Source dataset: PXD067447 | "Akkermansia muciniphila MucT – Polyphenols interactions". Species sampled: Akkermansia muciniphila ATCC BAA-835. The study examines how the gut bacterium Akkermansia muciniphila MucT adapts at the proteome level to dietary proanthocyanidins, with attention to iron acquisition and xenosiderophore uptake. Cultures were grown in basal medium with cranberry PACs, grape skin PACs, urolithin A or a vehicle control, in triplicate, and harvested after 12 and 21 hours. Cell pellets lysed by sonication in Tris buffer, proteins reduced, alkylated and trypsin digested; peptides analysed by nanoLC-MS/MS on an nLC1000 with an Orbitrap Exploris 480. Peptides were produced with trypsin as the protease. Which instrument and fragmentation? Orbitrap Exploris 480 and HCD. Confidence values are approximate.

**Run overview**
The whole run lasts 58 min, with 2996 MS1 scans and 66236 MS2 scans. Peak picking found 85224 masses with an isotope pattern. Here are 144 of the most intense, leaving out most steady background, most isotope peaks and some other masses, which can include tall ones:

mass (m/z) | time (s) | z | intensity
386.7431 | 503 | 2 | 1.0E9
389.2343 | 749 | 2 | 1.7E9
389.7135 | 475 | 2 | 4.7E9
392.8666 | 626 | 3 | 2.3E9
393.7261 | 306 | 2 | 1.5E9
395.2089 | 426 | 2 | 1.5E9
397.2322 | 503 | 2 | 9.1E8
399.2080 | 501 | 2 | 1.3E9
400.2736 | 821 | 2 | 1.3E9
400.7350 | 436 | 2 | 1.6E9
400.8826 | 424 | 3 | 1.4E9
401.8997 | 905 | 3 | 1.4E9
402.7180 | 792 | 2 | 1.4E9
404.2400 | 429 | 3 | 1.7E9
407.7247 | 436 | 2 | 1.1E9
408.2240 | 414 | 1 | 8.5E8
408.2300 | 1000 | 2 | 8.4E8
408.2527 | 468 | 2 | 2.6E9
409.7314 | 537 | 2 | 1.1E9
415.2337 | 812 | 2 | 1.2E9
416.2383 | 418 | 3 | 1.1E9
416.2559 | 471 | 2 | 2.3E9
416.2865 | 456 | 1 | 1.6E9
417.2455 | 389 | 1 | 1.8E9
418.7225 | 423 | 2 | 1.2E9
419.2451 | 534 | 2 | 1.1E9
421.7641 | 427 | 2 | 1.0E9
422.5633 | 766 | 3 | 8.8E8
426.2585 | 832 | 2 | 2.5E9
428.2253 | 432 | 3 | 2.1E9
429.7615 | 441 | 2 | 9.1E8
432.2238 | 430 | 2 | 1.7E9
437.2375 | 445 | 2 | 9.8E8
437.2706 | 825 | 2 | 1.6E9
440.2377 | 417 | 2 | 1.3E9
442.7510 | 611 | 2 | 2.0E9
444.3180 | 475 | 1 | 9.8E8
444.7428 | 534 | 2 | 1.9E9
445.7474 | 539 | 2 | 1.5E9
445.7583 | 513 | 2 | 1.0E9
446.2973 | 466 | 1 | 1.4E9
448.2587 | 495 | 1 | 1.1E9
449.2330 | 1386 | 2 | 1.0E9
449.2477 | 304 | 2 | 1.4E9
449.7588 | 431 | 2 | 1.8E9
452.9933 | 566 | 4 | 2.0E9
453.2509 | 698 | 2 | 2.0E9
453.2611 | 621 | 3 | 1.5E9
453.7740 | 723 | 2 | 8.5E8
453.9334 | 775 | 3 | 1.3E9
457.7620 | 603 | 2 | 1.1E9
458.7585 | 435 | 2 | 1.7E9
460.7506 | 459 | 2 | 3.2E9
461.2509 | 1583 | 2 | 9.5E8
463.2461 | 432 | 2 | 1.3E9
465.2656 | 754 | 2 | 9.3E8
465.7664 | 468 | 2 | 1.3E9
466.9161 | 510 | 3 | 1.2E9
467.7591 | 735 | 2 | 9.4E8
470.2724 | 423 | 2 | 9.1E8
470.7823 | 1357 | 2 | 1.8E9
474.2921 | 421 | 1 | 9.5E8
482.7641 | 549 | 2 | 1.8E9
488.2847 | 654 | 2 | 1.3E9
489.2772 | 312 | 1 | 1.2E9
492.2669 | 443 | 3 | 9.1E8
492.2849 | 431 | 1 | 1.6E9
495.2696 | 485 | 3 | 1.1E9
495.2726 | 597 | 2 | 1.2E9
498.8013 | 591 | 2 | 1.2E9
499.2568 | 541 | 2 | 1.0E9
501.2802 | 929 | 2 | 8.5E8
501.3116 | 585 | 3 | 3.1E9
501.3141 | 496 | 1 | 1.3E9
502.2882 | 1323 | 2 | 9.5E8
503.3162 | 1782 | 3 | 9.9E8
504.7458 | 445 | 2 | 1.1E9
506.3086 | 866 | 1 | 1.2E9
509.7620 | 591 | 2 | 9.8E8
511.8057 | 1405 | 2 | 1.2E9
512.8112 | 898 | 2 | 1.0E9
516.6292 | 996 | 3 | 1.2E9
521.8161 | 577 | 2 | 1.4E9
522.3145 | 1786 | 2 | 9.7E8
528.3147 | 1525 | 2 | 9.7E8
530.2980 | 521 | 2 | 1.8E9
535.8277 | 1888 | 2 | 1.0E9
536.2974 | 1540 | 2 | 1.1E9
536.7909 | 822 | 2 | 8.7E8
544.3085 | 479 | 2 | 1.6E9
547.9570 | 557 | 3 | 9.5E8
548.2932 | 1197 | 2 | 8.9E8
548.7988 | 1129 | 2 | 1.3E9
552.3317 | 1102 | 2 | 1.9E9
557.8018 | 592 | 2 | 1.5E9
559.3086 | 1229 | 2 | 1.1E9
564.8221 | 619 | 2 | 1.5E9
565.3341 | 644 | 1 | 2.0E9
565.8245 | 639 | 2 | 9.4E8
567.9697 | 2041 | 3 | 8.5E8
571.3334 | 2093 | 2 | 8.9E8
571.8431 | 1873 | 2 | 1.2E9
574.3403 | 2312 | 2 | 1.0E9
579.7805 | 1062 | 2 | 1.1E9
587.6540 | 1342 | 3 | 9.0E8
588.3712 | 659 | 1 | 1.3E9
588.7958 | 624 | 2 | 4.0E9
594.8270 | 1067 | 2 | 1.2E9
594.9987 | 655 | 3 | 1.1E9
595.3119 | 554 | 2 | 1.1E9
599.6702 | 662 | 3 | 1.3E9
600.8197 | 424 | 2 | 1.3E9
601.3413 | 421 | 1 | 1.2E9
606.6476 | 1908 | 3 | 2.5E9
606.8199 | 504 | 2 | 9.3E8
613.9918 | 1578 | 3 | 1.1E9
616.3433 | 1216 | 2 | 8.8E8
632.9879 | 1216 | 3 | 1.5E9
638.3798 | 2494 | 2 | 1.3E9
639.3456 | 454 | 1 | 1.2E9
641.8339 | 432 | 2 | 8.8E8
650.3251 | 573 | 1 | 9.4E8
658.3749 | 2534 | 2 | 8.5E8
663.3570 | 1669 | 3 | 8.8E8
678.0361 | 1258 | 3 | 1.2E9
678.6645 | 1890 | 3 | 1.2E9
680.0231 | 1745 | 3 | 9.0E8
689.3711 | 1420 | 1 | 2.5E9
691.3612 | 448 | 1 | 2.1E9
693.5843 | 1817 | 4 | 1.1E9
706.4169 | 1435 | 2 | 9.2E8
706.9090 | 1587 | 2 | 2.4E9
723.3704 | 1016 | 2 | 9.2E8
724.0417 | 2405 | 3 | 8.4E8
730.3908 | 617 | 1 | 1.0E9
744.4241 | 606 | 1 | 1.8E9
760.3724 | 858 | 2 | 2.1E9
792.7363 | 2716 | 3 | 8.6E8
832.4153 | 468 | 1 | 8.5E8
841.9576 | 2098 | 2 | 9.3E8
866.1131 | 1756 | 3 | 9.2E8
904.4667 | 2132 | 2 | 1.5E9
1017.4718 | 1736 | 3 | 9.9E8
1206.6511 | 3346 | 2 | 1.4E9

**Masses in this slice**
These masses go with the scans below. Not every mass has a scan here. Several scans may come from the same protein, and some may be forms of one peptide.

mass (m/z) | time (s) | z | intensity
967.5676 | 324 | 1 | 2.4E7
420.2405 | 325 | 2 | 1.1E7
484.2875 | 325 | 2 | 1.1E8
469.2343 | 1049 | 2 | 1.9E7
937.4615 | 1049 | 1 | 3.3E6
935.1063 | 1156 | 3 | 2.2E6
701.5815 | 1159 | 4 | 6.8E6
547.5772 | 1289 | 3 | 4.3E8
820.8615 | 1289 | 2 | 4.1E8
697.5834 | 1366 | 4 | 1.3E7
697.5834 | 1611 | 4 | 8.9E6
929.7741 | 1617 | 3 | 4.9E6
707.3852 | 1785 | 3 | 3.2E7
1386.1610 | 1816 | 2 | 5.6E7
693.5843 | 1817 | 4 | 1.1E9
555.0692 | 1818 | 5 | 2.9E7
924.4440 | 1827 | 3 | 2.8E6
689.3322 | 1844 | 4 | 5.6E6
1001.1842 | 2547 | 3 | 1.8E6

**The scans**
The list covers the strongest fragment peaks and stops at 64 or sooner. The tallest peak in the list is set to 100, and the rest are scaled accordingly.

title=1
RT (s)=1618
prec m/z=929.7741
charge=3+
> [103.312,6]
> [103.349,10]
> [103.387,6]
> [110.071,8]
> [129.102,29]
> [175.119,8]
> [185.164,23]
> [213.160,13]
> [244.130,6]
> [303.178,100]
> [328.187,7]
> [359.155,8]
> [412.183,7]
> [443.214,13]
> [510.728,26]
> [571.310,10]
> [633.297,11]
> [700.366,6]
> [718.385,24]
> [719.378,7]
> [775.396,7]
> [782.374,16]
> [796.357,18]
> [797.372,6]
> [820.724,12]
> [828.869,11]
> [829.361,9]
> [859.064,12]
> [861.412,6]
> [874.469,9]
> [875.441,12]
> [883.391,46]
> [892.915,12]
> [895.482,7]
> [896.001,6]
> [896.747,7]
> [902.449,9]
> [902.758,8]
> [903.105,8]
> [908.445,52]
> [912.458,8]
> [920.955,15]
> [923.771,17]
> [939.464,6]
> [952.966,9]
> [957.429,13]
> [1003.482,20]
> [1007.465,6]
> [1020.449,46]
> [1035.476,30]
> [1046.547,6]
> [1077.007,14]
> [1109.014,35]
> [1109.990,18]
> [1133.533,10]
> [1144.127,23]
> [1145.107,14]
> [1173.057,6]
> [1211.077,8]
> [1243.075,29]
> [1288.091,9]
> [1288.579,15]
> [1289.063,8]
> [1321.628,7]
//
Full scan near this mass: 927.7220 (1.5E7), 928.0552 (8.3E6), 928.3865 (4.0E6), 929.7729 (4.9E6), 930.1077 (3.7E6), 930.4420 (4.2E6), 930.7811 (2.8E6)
Annotation: 175.12 (y1 +R), 303.18 (y2 +Q), 633.30 (y5 +TND), 796.36 (y6 +Y), 883.39 (y7 +S), 1020.45 (y8 +H), 510.73 (y8++), 1133.53 (y9 +I), 1321.63 (y11 +ST), 828.87 (y14++ +GM(+15.99)M), 892.92 (y15++ +K), 957.43 (y16++ +E), 1035.48 (y18++ +GV), 1109.01 (y19++ +F), 1173.06 (y20++ +K), 1288.09 (y22++ +DD), 859.06 (y22+++), 896.75 (y23+++ +L), 213.16 (b2 +VL), 328.19 (b3 +D), 443.21 (b4 +D), 571.31 (b5 +K), 718.39 (b6 +F), 775.40 (b7 +G), 874.47 (b8 +V), 952.97 (b17++), 1243.08 (b22++), 1003.48 (y18-CH4SO++), 1077.01 (y19-CH4SO++), 700.37 (b6-H2O), 875.44 (b16-H2O++), 185.16 (a2), 908.45 (precursor-CH4SO+++), 923.77 (precursor-H2O+++), 244.13 (internal-DK), 359.16 (internal-DDK), 110.07 (imm H)
Possible sequences:
1) VLDDKFGVEKGM(+15.99)MSTIHSYTNDQR (0.55)
2) VLDDKFGVEKGMM(+15.99)STIHSYTNDQR (0.45)
Source protein: Glyceraldehyde-3-phosphate dehydrogenase (Amuc_1417, B2UKW7)

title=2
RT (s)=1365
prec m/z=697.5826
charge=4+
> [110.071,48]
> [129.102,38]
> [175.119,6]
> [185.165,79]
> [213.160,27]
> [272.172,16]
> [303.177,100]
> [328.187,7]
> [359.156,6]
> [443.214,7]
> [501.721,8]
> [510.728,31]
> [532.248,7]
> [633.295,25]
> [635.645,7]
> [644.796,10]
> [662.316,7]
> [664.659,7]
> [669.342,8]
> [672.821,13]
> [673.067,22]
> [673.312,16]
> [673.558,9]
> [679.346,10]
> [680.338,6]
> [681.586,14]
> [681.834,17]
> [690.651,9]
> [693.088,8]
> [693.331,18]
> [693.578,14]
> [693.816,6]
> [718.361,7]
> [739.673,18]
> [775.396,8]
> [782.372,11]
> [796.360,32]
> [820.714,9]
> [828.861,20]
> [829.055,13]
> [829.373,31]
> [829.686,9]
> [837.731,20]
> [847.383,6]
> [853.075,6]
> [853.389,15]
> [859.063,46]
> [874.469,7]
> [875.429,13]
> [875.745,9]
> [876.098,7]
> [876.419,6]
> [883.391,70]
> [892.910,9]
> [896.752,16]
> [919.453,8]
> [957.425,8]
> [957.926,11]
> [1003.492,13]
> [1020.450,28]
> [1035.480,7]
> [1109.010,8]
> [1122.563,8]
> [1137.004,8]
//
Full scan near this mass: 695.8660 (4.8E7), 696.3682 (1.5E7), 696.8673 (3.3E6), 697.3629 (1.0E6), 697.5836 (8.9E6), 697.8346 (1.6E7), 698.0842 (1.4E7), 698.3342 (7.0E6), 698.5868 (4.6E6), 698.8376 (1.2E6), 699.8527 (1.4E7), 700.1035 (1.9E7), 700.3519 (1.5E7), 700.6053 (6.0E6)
Annotation: 175.12 (y1 +R), 303.18 (y2 +Q), 532.25 (y4 +ND), 633.30 (y5 +T), 796.36 (y6 +Y), 883.39 (y7 +S), 1020.45 (y8 +H), 510.73 (y8++), 828.86 (y14++), 892.91 (y15++ +K), 957.43 (y16++ +E), 1035.48 (y18++ +GV), 690.65 (y18+++), 1109.01 (y19++ +F), 739.67 (y19+++), 782.37 (y20+++ +K), 820.71 (y21+++ +D), 859.06 (y22+++ +D), 896.75 (y23+++ +L), 213.16 (b2 +VL), 328.19 (b3 +D), 443.21 (b4 +D), 775.40 (b7 +KFG), 874.47 (b8 +V), 635.65 (b17+++), 664.66 (b18+++ +S), 829.06 (b22+++), 501.72 (y8-H2O++), 875.43 (b16-H2O++), 185.17 (a2), 681.59 (precursor-CH4SO++++), 693.33 (precursor-NH3++++), 359.16 (internal-DDK), 110.07 (imm H), 681.83 (precursor-CH4SO++++ M+1), 693.58 (precursor-NH3++++ M+1), 957.93 (y16++ M+1)
Possible sequences:
1) VLDDKFGVEKGM(+15.99)MSTIHSYTNDQR (0.50)
2) VLDDKFGVEKGMM(+15.99)STIHSYTNDQR (0.45)
Source protein: Glyceraldehyde-3-phosphate dehydrogenase (Amuc_1417, B2UKW7)

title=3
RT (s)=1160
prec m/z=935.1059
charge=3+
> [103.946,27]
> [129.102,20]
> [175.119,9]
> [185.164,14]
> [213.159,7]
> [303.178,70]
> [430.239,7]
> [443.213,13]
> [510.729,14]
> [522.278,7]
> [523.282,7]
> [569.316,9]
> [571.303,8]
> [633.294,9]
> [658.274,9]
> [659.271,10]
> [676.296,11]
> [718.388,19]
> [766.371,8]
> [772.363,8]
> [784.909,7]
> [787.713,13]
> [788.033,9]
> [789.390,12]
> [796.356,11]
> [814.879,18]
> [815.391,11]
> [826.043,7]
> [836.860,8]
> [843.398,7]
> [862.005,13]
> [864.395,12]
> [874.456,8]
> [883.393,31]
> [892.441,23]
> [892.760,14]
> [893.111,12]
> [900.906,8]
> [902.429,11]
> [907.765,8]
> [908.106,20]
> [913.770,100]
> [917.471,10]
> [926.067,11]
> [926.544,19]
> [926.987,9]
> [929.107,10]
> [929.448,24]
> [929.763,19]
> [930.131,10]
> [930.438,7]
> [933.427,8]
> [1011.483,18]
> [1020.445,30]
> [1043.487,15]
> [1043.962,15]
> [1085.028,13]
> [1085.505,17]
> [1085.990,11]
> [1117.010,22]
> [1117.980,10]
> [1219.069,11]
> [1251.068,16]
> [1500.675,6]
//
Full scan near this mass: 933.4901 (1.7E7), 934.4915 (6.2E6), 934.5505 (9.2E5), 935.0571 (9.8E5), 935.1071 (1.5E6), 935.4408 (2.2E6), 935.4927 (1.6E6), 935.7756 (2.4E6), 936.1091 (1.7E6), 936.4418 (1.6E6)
Annotation: 175.12 (y1 +R), 303.18 (y2 +Q), 633.29 (y5 +TND), 796.36 (y6 +Y), 883.39 (y7 +S), 1020.45 (y8 +H), 510.73 (y8++), 836.86 (y14++), 900.91 (y15++ +K), 1043.49 (y18++ +GVE), 1117.01 (y19++ +F), 826.04 (y21+++ +DK), 213.16 (b2 +VL), 443.21 (b4 +DD), 571.30 (b5 +K), 718.39 (b6 +F), 874.46 (b8 +GV), 892.44 (b16++), 1085.99 (b19++ +HSY), 1251.07 (b22++ +TND), 185.16 (a2), 913.77 (precursor-CH4SO+++), 929.11 (precursor-H2O+++), 929.45 (precursor-NH3+++)
Possible sequences:
1) VLDDKFGVEKGM(+15.99)M(+15.99)STIHSYTNDQR (0.99)
Source protein: Glyceraldehyde-3-phosphate dehydrogenase (Amuc_1417, B2UKW7)

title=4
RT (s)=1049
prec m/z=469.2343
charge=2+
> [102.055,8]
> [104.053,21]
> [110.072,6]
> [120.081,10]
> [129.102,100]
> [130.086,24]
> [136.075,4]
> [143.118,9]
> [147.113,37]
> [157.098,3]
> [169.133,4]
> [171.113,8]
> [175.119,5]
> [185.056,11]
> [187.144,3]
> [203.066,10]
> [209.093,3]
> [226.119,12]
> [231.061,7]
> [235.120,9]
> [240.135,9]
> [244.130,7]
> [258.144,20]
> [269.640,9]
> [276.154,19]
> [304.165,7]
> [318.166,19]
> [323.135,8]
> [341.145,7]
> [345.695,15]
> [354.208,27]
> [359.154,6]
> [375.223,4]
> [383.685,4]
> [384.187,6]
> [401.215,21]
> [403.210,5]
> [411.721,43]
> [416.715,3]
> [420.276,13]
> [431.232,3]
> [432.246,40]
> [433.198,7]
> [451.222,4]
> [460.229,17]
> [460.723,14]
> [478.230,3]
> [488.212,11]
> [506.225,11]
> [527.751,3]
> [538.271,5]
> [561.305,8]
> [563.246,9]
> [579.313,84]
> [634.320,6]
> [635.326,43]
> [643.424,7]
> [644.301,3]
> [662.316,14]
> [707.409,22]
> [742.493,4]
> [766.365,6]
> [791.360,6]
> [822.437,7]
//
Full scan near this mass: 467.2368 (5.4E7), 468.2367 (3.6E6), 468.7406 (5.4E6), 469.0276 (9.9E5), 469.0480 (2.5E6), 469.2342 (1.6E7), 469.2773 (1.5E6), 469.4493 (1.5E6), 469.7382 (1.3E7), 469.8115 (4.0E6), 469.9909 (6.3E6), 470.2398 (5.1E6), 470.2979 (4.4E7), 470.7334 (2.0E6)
Annotation: 147.11 (y1 +K), 276.15 (y2 +E), 375.22 (y3 +V), 432.25 (y4 +G), 579.31 (y5 +F), 707.41 (y6 +K), 354.21 (y6++), 822.44 (y7 +D), 411.72 (y7++), 231.06 (b2 +DD), 359.15 (b3 +K), 506.23 (b4 +F), 563.25 (b5 +G), 662.32 (b6 +V), 791.36 (b7 +E), 129.10 (y1-H2O), 130.09 (y1-NH3), 258.14 (y2-H2O), 561.31 (y5-H2O), 345.70 (y6-NH3++), 403.21 (y7-NH3++), 341.15 (b3-H2O), 488.21 (b4-H2O), 644.30 (b6-H2O), 203.07 (a2), 478.23 (a4), 634.32 (a6), 460.23 (precursor-H2O++), 460.72 (precursor-NH3++), 157.10 (internal-GV), 244.13 (internal-DK), 304.17 (internal-FGV), 102.06 (imm E), 120.08 (imm F)
Possible sequences:
1) DDKFGVEK (0.99)
Source protein: Glyceraldehyde-3-phosphate dehydrogenase (Amuc_1417, B2UKW7)

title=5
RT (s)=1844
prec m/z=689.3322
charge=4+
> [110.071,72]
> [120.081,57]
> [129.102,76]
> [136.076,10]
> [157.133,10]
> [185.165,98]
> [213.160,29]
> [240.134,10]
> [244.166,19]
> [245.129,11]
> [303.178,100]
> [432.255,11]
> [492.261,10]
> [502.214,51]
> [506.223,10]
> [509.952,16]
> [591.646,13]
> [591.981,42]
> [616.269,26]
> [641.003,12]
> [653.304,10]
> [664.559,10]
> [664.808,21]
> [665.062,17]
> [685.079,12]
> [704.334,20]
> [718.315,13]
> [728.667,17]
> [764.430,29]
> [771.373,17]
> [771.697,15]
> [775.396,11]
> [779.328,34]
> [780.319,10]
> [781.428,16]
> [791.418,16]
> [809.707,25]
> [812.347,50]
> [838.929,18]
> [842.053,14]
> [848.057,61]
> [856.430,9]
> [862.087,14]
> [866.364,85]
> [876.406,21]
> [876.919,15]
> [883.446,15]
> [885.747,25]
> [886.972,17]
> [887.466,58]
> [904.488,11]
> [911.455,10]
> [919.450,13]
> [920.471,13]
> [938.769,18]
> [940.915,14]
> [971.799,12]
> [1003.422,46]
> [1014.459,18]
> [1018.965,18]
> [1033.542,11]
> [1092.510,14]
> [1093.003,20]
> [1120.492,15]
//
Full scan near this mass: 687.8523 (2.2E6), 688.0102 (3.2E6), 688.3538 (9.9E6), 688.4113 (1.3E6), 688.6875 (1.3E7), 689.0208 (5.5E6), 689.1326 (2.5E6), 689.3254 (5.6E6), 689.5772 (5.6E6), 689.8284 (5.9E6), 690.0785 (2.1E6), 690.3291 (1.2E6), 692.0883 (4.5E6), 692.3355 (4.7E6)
Annotation: 303.18 (y2 +QR), 616.27 (y5 +TN(-17.03)D), 779.33 (y6 +Y), 866.36 (y7 +S), 1003.42 (y8 +H), 502.21 (y8++), 718.32 (y12++), 812.35 (y14++ +GM), 876.41 (y15++ +K), 940.92 (y16++ +E), 1018.97 (y18++ +GV), 1092.51 (y19++ +F), 728.67 (y19+++), 771.37 (y20+++ +K), 809.71 (y21+++ +D), 848.06 (y22+++ +D), 885.75 (y23+++ +L), 664.56 (y23++++), 213.16 (b2 +VL), 775.40 (b7), 185.17 (a2), 685.08 (precursor-NH3++++), 506.22 (internal-DDKF), 110.07 (imm H), 120.08 (imm F), 136.08 (imm Y), 664.81 (y23++++ M+1), 665.06 (y23++++ M+2), 1093.00 (y19++ M+1)
Possible sequences:
1) VLDDKFGVEKGMMSTIHSYTN(-17.03)DQR (0.40)
Source protein: Glyceraldehyde-3-phosphate dehydrogenase (Amuc_1417, B2UKW7), if the peptide is right

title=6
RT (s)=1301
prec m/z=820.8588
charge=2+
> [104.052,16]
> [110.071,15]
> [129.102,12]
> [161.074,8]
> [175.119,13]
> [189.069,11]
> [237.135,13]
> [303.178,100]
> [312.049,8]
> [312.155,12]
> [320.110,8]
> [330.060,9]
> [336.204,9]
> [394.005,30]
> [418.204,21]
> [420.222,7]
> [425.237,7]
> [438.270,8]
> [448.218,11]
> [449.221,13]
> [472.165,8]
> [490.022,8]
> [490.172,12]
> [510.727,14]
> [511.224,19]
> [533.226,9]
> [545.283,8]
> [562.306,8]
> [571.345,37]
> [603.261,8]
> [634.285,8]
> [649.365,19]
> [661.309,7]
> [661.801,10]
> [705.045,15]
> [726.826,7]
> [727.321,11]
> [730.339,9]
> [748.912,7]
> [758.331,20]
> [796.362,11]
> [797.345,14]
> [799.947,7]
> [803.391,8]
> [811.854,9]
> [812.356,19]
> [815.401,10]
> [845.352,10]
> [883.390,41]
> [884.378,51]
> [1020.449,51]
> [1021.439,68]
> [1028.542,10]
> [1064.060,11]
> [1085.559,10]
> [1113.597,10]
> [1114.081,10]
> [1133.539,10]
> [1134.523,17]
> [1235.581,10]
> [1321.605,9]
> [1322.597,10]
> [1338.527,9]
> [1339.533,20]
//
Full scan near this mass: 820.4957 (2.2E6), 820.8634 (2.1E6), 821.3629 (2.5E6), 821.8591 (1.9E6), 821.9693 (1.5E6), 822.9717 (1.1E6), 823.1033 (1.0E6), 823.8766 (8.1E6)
Relative to scan 3, the neutral mass is about 1162.59 Da lighter. Shared peaks include that scan's y1, y2, y6, y7, y8 and y8++.
Annotation: 175.12 (y1 +R), 303.18 (y2 +Q), 418.20 (y3 +D), 796.36 (y6 +YTN), 883.39 (y7 +S), 1020.45 (y8 +H), 510.73 (y8++), 1133.54 (y9 +I), 1321.61 (y11 +ST), 661.31 (y11++), 726.83 (y12++ +M), 189.07 (b2 +GM), 320.11 (b3 +M), 758.33 (b7), 603.26 (b6-H2O), 161.07 (a2), 730.34 (a7), 811.85 (precursor-H2O++), 812.36 (precursor-NH3++), 104.05 (imm M), 110.07 (imm H), 727.32 (y12++ M+1), 1322.60 (y11 M+1)
Possible sequences:
1) GMMSTIHSYTNDQR (0.99)
Source protein: Glyceraldehyde-3-phosphate dehydrogenase (Amuc_1417, B2UKW7)

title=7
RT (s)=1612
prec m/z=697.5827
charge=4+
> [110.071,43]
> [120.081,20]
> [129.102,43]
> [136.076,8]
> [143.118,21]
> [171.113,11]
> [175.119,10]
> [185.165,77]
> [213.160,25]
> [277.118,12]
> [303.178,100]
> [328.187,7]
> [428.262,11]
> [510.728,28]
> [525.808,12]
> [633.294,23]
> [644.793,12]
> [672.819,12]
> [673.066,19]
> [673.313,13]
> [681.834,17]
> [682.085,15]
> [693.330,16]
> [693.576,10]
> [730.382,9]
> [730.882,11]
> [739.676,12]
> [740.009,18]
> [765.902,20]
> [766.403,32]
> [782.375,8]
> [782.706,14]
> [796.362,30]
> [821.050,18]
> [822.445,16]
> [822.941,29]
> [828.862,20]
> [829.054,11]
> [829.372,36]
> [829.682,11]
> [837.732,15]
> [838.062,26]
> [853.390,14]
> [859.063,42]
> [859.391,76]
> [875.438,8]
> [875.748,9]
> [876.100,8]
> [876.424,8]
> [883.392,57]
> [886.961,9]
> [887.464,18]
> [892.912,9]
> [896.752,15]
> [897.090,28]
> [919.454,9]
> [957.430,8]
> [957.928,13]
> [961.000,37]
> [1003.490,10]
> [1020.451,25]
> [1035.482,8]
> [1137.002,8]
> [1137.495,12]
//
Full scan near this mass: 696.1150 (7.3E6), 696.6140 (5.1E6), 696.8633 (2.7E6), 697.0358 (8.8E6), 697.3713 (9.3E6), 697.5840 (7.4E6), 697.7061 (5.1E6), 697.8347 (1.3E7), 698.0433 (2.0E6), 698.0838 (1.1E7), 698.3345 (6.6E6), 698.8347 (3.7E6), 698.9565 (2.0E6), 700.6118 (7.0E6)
Compared with scan 3, this peptide measures about 15.99 Da lighter. The peaks in common include that scan's b2, y1, y2, y5, y6, y7, y8 and y8++. Moved by the same mass, divided by the ion's charge: that scan's y14++ to 828.86, y15++ to 892.91, y18++ to 1035.48.
Annotation: 175.12 (y1 +R), 303.18 (y2 +Q), 633.29 (y5 +TND), 796.36 (y6 +Y), 883.39 (y7 +S), 1020.45 (y8 +H), 510.73 (y8++), 828.86 (y14++), 892.91 (y15++ +K), 957.43 (y16++ +E), 1035.48 (y18++ +GV), 739.68 (y19+++ +F), 782.38 (y20+++ +K), 859.06 (y22+++ +DD), 896.75 (y23+++ +L), 672.82 (y23++++), 213.16 (b2 +VL), 328.19 (b3 +D), 829.05 (b22+++), 875.44 (b16-H2O++), 185.17 (a2), 693.33 (precursor-NH3++++), 110.07 (imm H), 120.08 (imm F), 136.08 (imm Y), 673.07 (y23++++ M+1), 673.31 (y23++++ M+2), 693.58 (precursor-NH3++++ M+1), 740.01 (y19+++ M+1), 782.71 (y20+++ M+1), 859.39 (y22+++ M+1), 897.09 (y23+++ M+1), 957.93 (y16++ M+1)
Possible sequences:
1) VLDDKFGVEKGM(+15.99)MSTIHSYTNDQR (0.50)
2) VLDDKFGVEKGMM(+15.99)STIHSYTNDQR (0.50)
Source protein: Glyceraldehyde-3-phosphate dehydrogenase (Amuc_1417, B2UKW7)

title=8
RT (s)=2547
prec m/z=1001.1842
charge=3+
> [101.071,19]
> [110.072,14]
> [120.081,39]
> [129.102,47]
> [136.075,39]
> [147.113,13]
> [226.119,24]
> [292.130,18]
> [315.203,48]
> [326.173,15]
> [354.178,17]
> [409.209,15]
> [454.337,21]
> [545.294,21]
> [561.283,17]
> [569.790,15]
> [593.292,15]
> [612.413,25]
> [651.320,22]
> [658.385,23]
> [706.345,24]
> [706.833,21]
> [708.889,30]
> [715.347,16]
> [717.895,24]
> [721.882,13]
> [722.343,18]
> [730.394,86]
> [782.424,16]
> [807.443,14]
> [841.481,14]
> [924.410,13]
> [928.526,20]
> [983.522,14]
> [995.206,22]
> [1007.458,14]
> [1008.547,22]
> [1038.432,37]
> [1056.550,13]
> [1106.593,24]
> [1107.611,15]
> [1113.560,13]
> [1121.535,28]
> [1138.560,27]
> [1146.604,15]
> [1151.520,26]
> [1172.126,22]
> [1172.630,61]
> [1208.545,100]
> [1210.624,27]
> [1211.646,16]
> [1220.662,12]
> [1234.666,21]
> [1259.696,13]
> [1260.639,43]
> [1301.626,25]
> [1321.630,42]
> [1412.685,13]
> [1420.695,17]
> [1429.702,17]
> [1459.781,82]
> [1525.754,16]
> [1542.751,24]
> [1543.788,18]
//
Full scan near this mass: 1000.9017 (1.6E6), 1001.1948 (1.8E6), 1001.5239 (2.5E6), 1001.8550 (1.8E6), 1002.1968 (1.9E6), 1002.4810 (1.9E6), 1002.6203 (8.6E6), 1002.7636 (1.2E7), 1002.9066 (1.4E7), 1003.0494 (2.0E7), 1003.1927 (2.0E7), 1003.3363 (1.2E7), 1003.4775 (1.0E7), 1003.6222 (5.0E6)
Annotation: 147.11 (y1 +K), 315.20 (y3 +PA), 593.29 (y5 +YD), 722.34 (y6 +E), 1038.43 (y9 +NDS), 1151.52 (y10 +I), 1208.55 (y11 +G), 1321.63 (y12 +L), 1420.70 (y13 +V), 454.34 (b4), 612.41 (b6 +SA), 1220.66 (b12), 717.90 (b14++ +LT), 129.10 (y1-H2O), 708.89 (b14-H2O++), 782.42 (b15-H2O++), 326.17 (internal-PDL), 120.08 (imm F), 136.08 (imm Y)
Possible sequences:
1) KVLISAPSPDPDLTFVLGINDSEYDPAK (0.99)
Source protein: Glyceraldehyde-3-phosphate dehydrogenase (Amuc_1417, B2UKW7)

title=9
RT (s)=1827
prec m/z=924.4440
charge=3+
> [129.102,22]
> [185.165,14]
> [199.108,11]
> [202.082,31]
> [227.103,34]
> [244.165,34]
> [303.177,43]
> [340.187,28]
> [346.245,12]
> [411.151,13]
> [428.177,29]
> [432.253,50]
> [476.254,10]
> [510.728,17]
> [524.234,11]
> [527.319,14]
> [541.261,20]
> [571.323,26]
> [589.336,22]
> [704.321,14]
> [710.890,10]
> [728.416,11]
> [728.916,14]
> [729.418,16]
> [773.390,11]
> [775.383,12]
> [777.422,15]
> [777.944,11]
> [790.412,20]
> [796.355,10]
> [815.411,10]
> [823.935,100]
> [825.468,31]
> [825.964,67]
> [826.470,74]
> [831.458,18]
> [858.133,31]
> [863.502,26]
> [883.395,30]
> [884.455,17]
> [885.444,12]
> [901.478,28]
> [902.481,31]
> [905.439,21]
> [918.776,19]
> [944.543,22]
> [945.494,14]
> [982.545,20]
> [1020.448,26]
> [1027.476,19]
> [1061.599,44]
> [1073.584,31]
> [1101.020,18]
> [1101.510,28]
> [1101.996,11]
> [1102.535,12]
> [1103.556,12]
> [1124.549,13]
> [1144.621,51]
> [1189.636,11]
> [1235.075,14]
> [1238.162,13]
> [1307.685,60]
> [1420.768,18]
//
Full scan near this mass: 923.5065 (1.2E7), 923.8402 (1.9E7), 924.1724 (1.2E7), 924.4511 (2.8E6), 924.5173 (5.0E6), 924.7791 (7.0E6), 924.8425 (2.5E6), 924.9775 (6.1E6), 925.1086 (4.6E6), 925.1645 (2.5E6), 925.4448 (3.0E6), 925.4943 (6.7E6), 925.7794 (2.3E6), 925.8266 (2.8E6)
Compared with scan 3, this peptide measures about 31.99 Da lighter. Shared peaks include that scan's y2, y6, y7, y8 and y8++. Moved by the same mass, divided by the ion's charge: that scan's b22++ to 1235.08, y18++ to 1027.48.
Annotation: 303.18 (y2 +QR), 796.36 (y6), 883.40 (y7 +S), 1020.45 (y8 +H), 510.73 (y8++), 1027.48 (y18++), 1235.08 (b22++), 185.17 (a2)
Possible sequences:
1) VLDDKFGVEKGMMSTIHSYTNDQR (0.90)
Source protein: Glyceraldehyde-3-phosphate dehydrogenase (Amuc_1417, B2UKW7)

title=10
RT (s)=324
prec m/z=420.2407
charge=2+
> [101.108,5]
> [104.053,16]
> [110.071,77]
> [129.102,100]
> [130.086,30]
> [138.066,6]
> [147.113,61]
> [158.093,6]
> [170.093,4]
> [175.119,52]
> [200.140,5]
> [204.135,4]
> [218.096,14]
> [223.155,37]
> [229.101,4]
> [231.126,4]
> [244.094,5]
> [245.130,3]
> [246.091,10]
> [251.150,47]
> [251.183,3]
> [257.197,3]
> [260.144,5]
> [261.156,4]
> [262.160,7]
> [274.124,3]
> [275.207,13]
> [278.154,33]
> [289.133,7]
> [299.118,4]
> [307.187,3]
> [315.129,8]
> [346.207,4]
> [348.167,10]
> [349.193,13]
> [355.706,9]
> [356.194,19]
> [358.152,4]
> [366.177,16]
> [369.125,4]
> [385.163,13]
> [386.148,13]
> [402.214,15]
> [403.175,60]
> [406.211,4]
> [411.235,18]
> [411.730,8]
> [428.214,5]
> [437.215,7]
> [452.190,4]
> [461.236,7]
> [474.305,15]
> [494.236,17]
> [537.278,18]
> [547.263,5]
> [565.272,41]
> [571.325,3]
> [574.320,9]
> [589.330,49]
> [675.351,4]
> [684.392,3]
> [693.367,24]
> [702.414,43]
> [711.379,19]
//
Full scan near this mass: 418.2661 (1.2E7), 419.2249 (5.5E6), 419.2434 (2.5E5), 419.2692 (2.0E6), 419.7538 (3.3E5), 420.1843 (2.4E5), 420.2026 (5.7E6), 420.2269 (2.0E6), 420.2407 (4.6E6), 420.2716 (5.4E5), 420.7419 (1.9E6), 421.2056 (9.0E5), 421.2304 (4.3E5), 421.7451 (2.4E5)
Annotation: 147.11 (y1 +K), 275.21 (y2 +K), 474.31 (y5 +AGA), 589.33 (y6 +D), 702.41 (y7 +L), 251.15 (b2 +HL), 366.18 (b3 +D), 437.22 (b4 +A), 494.24 (b5 +G), 565.27 (b6 +A), 693.37 (b7 +K), 129.10 (y1-H2O), 130.09 (y1-NH3), 257.20 (y2-H2O), 571.33 (y6-H2O), 348.17 (b3-H2O), 547.26 (b6-H2O), 675.35 (b7-H2O), 223.16 (a2), 537.28 (a6), 411.24 (precursor-H2O++), 411.73 (precursor-NH3++), 200.14 (internal-AK), 244.09 (internal-DAG), 315.13 (internal-DAGA), 101.11 (imm K), 110.07 (imm H)
Possible sequences:
1) HLDAGAKK (0.99)
Source protein: Glyceraldehyde-3-phosphate dehydrogenase (Amuc_1417, B2UKW7)

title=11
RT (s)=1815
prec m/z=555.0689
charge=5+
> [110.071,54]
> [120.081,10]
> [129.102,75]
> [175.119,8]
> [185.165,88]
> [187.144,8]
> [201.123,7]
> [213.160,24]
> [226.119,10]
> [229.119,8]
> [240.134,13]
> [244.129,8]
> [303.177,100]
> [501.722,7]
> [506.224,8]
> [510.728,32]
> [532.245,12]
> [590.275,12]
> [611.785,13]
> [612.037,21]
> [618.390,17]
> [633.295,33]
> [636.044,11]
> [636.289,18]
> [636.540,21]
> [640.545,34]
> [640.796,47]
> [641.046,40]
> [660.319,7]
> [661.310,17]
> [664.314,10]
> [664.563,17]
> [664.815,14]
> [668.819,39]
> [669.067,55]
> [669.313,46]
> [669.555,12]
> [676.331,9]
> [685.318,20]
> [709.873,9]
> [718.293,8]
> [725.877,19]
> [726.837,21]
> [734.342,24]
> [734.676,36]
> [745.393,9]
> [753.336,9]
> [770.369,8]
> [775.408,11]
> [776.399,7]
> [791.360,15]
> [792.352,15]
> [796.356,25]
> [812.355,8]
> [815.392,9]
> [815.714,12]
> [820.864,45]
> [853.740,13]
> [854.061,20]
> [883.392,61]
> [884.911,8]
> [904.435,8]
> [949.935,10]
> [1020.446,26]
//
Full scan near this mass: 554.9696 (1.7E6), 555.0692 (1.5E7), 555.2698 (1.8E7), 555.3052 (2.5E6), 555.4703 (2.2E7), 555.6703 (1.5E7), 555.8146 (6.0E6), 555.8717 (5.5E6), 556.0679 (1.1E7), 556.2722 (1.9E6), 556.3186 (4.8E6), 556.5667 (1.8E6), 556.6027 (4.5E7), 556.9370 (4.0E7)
Same neutral mass as scan 9, in a different charge state and at about the same time. The peaks in common include scan 9's y2, y6, y7, y8 and y8++.
Annotation: 175.12 (y1 +R), 303.18 (y2 +Q), 532.25 (y4 +ND), 633.30 (y5 +T), 796.36 (y6 +Y), 883.39 (y7 +S), 1020.45 (y8 +H), 510.73 (y8++), 661.31 (y11++ +STI), 726.84 (y12++ +M), 792.35 (y13++ +M), 820.86 (y14++ +G), 884.91 (y15++ +K), 590.28 (y15+++), 685.32 (y18+++ +GVE), 734.34 (y19+++ +F), 815.39 (y21+++ +DK), 213.16 (b2 +VL), 775.41 (b7), 501.72 (y8-H2O++), 812.36 (y14-NH3++), 185.17 (a2), 201.12 (internal-LD-CO), 229.12 (internal-LD), 244.13 (internal-DK), 506.22 (internal-DDKF), 110.07 (imm H), 120.08 (imm F), 734.68 (y19+++ M+1)
Possible sequences:
1) VLDDKFGVEKGMMSTIHSYTNDQR (0.99)
Source protein: Glyceraldehyde-3-phosphate dehydrogenase (Amuc_1417, B2UKW7)

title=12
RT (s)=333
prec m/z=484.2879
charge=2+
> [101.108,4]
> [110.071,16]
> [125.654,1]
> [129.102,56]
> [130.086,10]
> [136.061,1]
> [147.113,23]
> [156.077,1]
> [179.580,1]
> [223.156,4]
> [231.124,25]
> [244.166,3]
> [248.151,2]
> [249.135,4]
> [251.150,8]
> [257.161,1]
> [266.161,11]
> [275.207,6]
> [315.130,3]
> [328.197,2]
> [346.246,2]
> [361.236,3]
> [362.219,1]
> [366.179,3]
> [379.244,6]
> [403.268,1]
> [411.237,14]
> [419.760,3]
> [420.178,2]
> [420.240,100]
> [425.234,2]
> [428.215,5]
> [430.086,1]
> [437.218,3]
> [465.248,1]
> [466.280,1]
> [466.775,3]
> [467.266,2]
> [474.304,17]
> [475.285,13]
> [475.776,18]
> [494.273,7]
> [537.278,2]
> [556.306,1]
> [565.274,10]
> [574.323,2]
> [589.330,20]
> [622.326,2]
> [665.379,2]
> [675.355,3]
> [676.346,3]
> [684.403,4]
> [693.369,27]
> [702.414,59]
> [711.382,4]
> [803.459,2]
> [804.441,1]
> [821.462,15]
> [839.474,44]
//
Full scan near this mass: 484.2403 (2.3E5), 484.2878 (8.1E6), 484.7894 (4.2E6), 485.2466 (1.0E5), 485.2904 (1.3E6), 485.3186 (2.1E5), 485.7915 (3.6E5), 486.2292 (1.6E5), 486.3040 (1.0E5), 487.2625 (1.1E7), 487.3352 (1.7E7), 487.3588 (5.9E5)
Relative to scan 10, the neutral mass is about 128.09 Da heavier. Shared peaks include that scan's y1, y2, y5, y6 and y7. Shifted by that mass: that scan's b2 to 379.24 (b3 here), b3 to 494.27 (b4 here), b5 to 622.33 (b6 here), b6 to 693.37 (b7 here), b7 to 821.46 (b8 here).
Annotation: 147.11 (y1 +K), 275.21 (y2 +K), 346.25 (y3 +A), 403.27 (y4 +G), 474.30 (y5 +A), 589.33 (y6 +D), 702.41 (y7 +L), 839.47 (y8 +H), 420.24 (y8++), 266.16 (b2 +KH), 379.24 (b3 +L), 494.27 (b4 +D), 622.33 (b6 +AG), 693.37 (b7 +A), 821.46 (b8 +K), 411.24 (b8++), 129.10 (y1-H2O), 130.09 (y1-NH3), 684.40 (y7-H2O), 248.15 (b2-H2O), 249.14 (b2-NH3), 361.24 (b3-H2O), 362.22 (b3-NH3), 675.36 (b7-H2O), 676.35 (b7-NH3), 803.46 (b8-H2O), 804.44 (b8-NH3), 101.11 (a1), 466.28 (a4), 475.29 (precursor-H2O++), 475.78 (precursor-NH3++), 223.16 (internal-HL-CO), 251.15 (internal-HL), 257.16 (internal-GAK), 315.13 (internal-DAGA), 328.20 (internal-AGAK), 366.18 (internal-HLD), 437.22 (internal-HLDA), 110.07 (imm H)
Possible sequences:
1) KHLDAGAKK (0.99)
Source protein: Glyceraldehyde-3-phosphate dehydrogenase (Amuc_1417, B2UKW7)

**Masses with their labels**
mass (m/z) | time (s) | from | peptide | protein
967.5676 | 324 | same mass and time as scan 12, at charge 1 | KHLDAGAKK | Glyceraldehyde-3-phosphate dehydrogenase (B2UKW7)
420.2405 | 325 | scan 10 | HLDAGAKK | Glyceraldehyde-3-phosphate dehydrogenase (B2UKW7)
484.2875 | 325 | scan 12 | KHLDAGAKK | Glyceraldehyde-3-phosphate dehydrogenase (B2UKW7)
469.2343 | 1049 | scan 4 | DDKFGVEK | Glyceraldehyde-3-phosphate dehydrogenase (B2UKW7)
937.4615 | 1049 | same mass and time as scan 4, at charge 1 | DDKFGVEK | Glyceraldehyde-3-phosphate dehydrogenase (B2UKW7)
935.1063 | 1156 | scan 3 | VLDDKFGVEKGM(+15.99)M(+15.99)STIHSYTNDQR | Glyceraldehyde-3-phosphate dehydrogenase (B2UKW7)
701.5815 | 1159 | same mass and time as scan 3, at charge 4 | VLDDKFGVEKGM(+15.99)M(+15.99)STIHSYTNDQR | Glyceraldehyde-3-phosphate dehydrogenase (B2UKW7)
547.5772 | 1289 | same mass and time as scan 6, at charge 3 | GMMSTIHSYTNDQR | Glyceraldehyde-3-phosphate dehydrogenase (B2UKW7)
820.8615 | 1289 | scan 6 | GMMSTIHSYTNDQR | Glyceraldehyde-3-phosphate dehydrogenase (B2UKW7)
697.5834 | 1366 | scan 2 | VLDDKFGVEKGM(+15.99)MSTIHSYTNDQR (site uncertain) | Glyceraldehyde-3-phosphate dehydrogenase (B2UKW7)
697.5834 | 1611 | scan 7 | VLDDKFGVEKGM(+15.99)MSTIHSYTNDQR (site uncertain) | Glyceraldehyde-3-phosphate dehydrogenase (B2UKW7)
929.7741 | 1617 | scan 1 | VLDDKFGVEKGM(+15.99)MSTIHSYTNDQR (site uncertain) | Glyceraldehyde-3-phosphate dehydrogenase (B2UKW7)
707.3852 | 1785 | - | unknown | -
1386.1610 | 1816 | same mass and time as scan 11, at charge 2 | VLDDKFGVEKGMMSTIHSYTNDQR | Glyceraldehyde-3-phosphate dehydrogenase (B2UKW7)
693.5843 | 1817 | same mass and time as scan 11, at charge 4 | VLDDKFGVEKGMMSTIHSYTNDQR | Glyceraldehyde-3-phosphate dehydrogenase (B2UKW7)
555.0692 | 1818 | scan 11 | VLDDKFGVEKGMMSTIHSYTNDQR | Glyceraldehyde-3-phosphate dehydrogenase (B2UKW7)
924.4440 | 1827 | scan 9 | VLDDKFGVEKGMMSTIHSYTNDQR | Glyceraldehyde-3-phosphate dehydrogenase (B2UKW7)
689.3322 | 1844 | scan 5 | VLDDKFGVEKGMMSTIHSYTN(-17.03)DQR (only a guess) | Glyceraldehyde-3-phosphate dehydrogenase (B2UKW7), if the peptide is right
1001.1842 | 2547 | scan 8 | KVLISAPSPDPDLTFVLGINDSEYDPAK | Glyceraldehyde-3-phosphate dehydrogenase (B2UKW7)

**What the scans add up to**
- Scans 1, 2, 3, 4, 6, 7, 8, 9, 10, 11 and 12: 6 peptides of Glyceraldehyde-3-phosphate dehydrogenase (Amuc_1417, B2UKW7). These scans cover residues 107-142 and 162-185 of its 341 residues. Scan 5 may belong here too.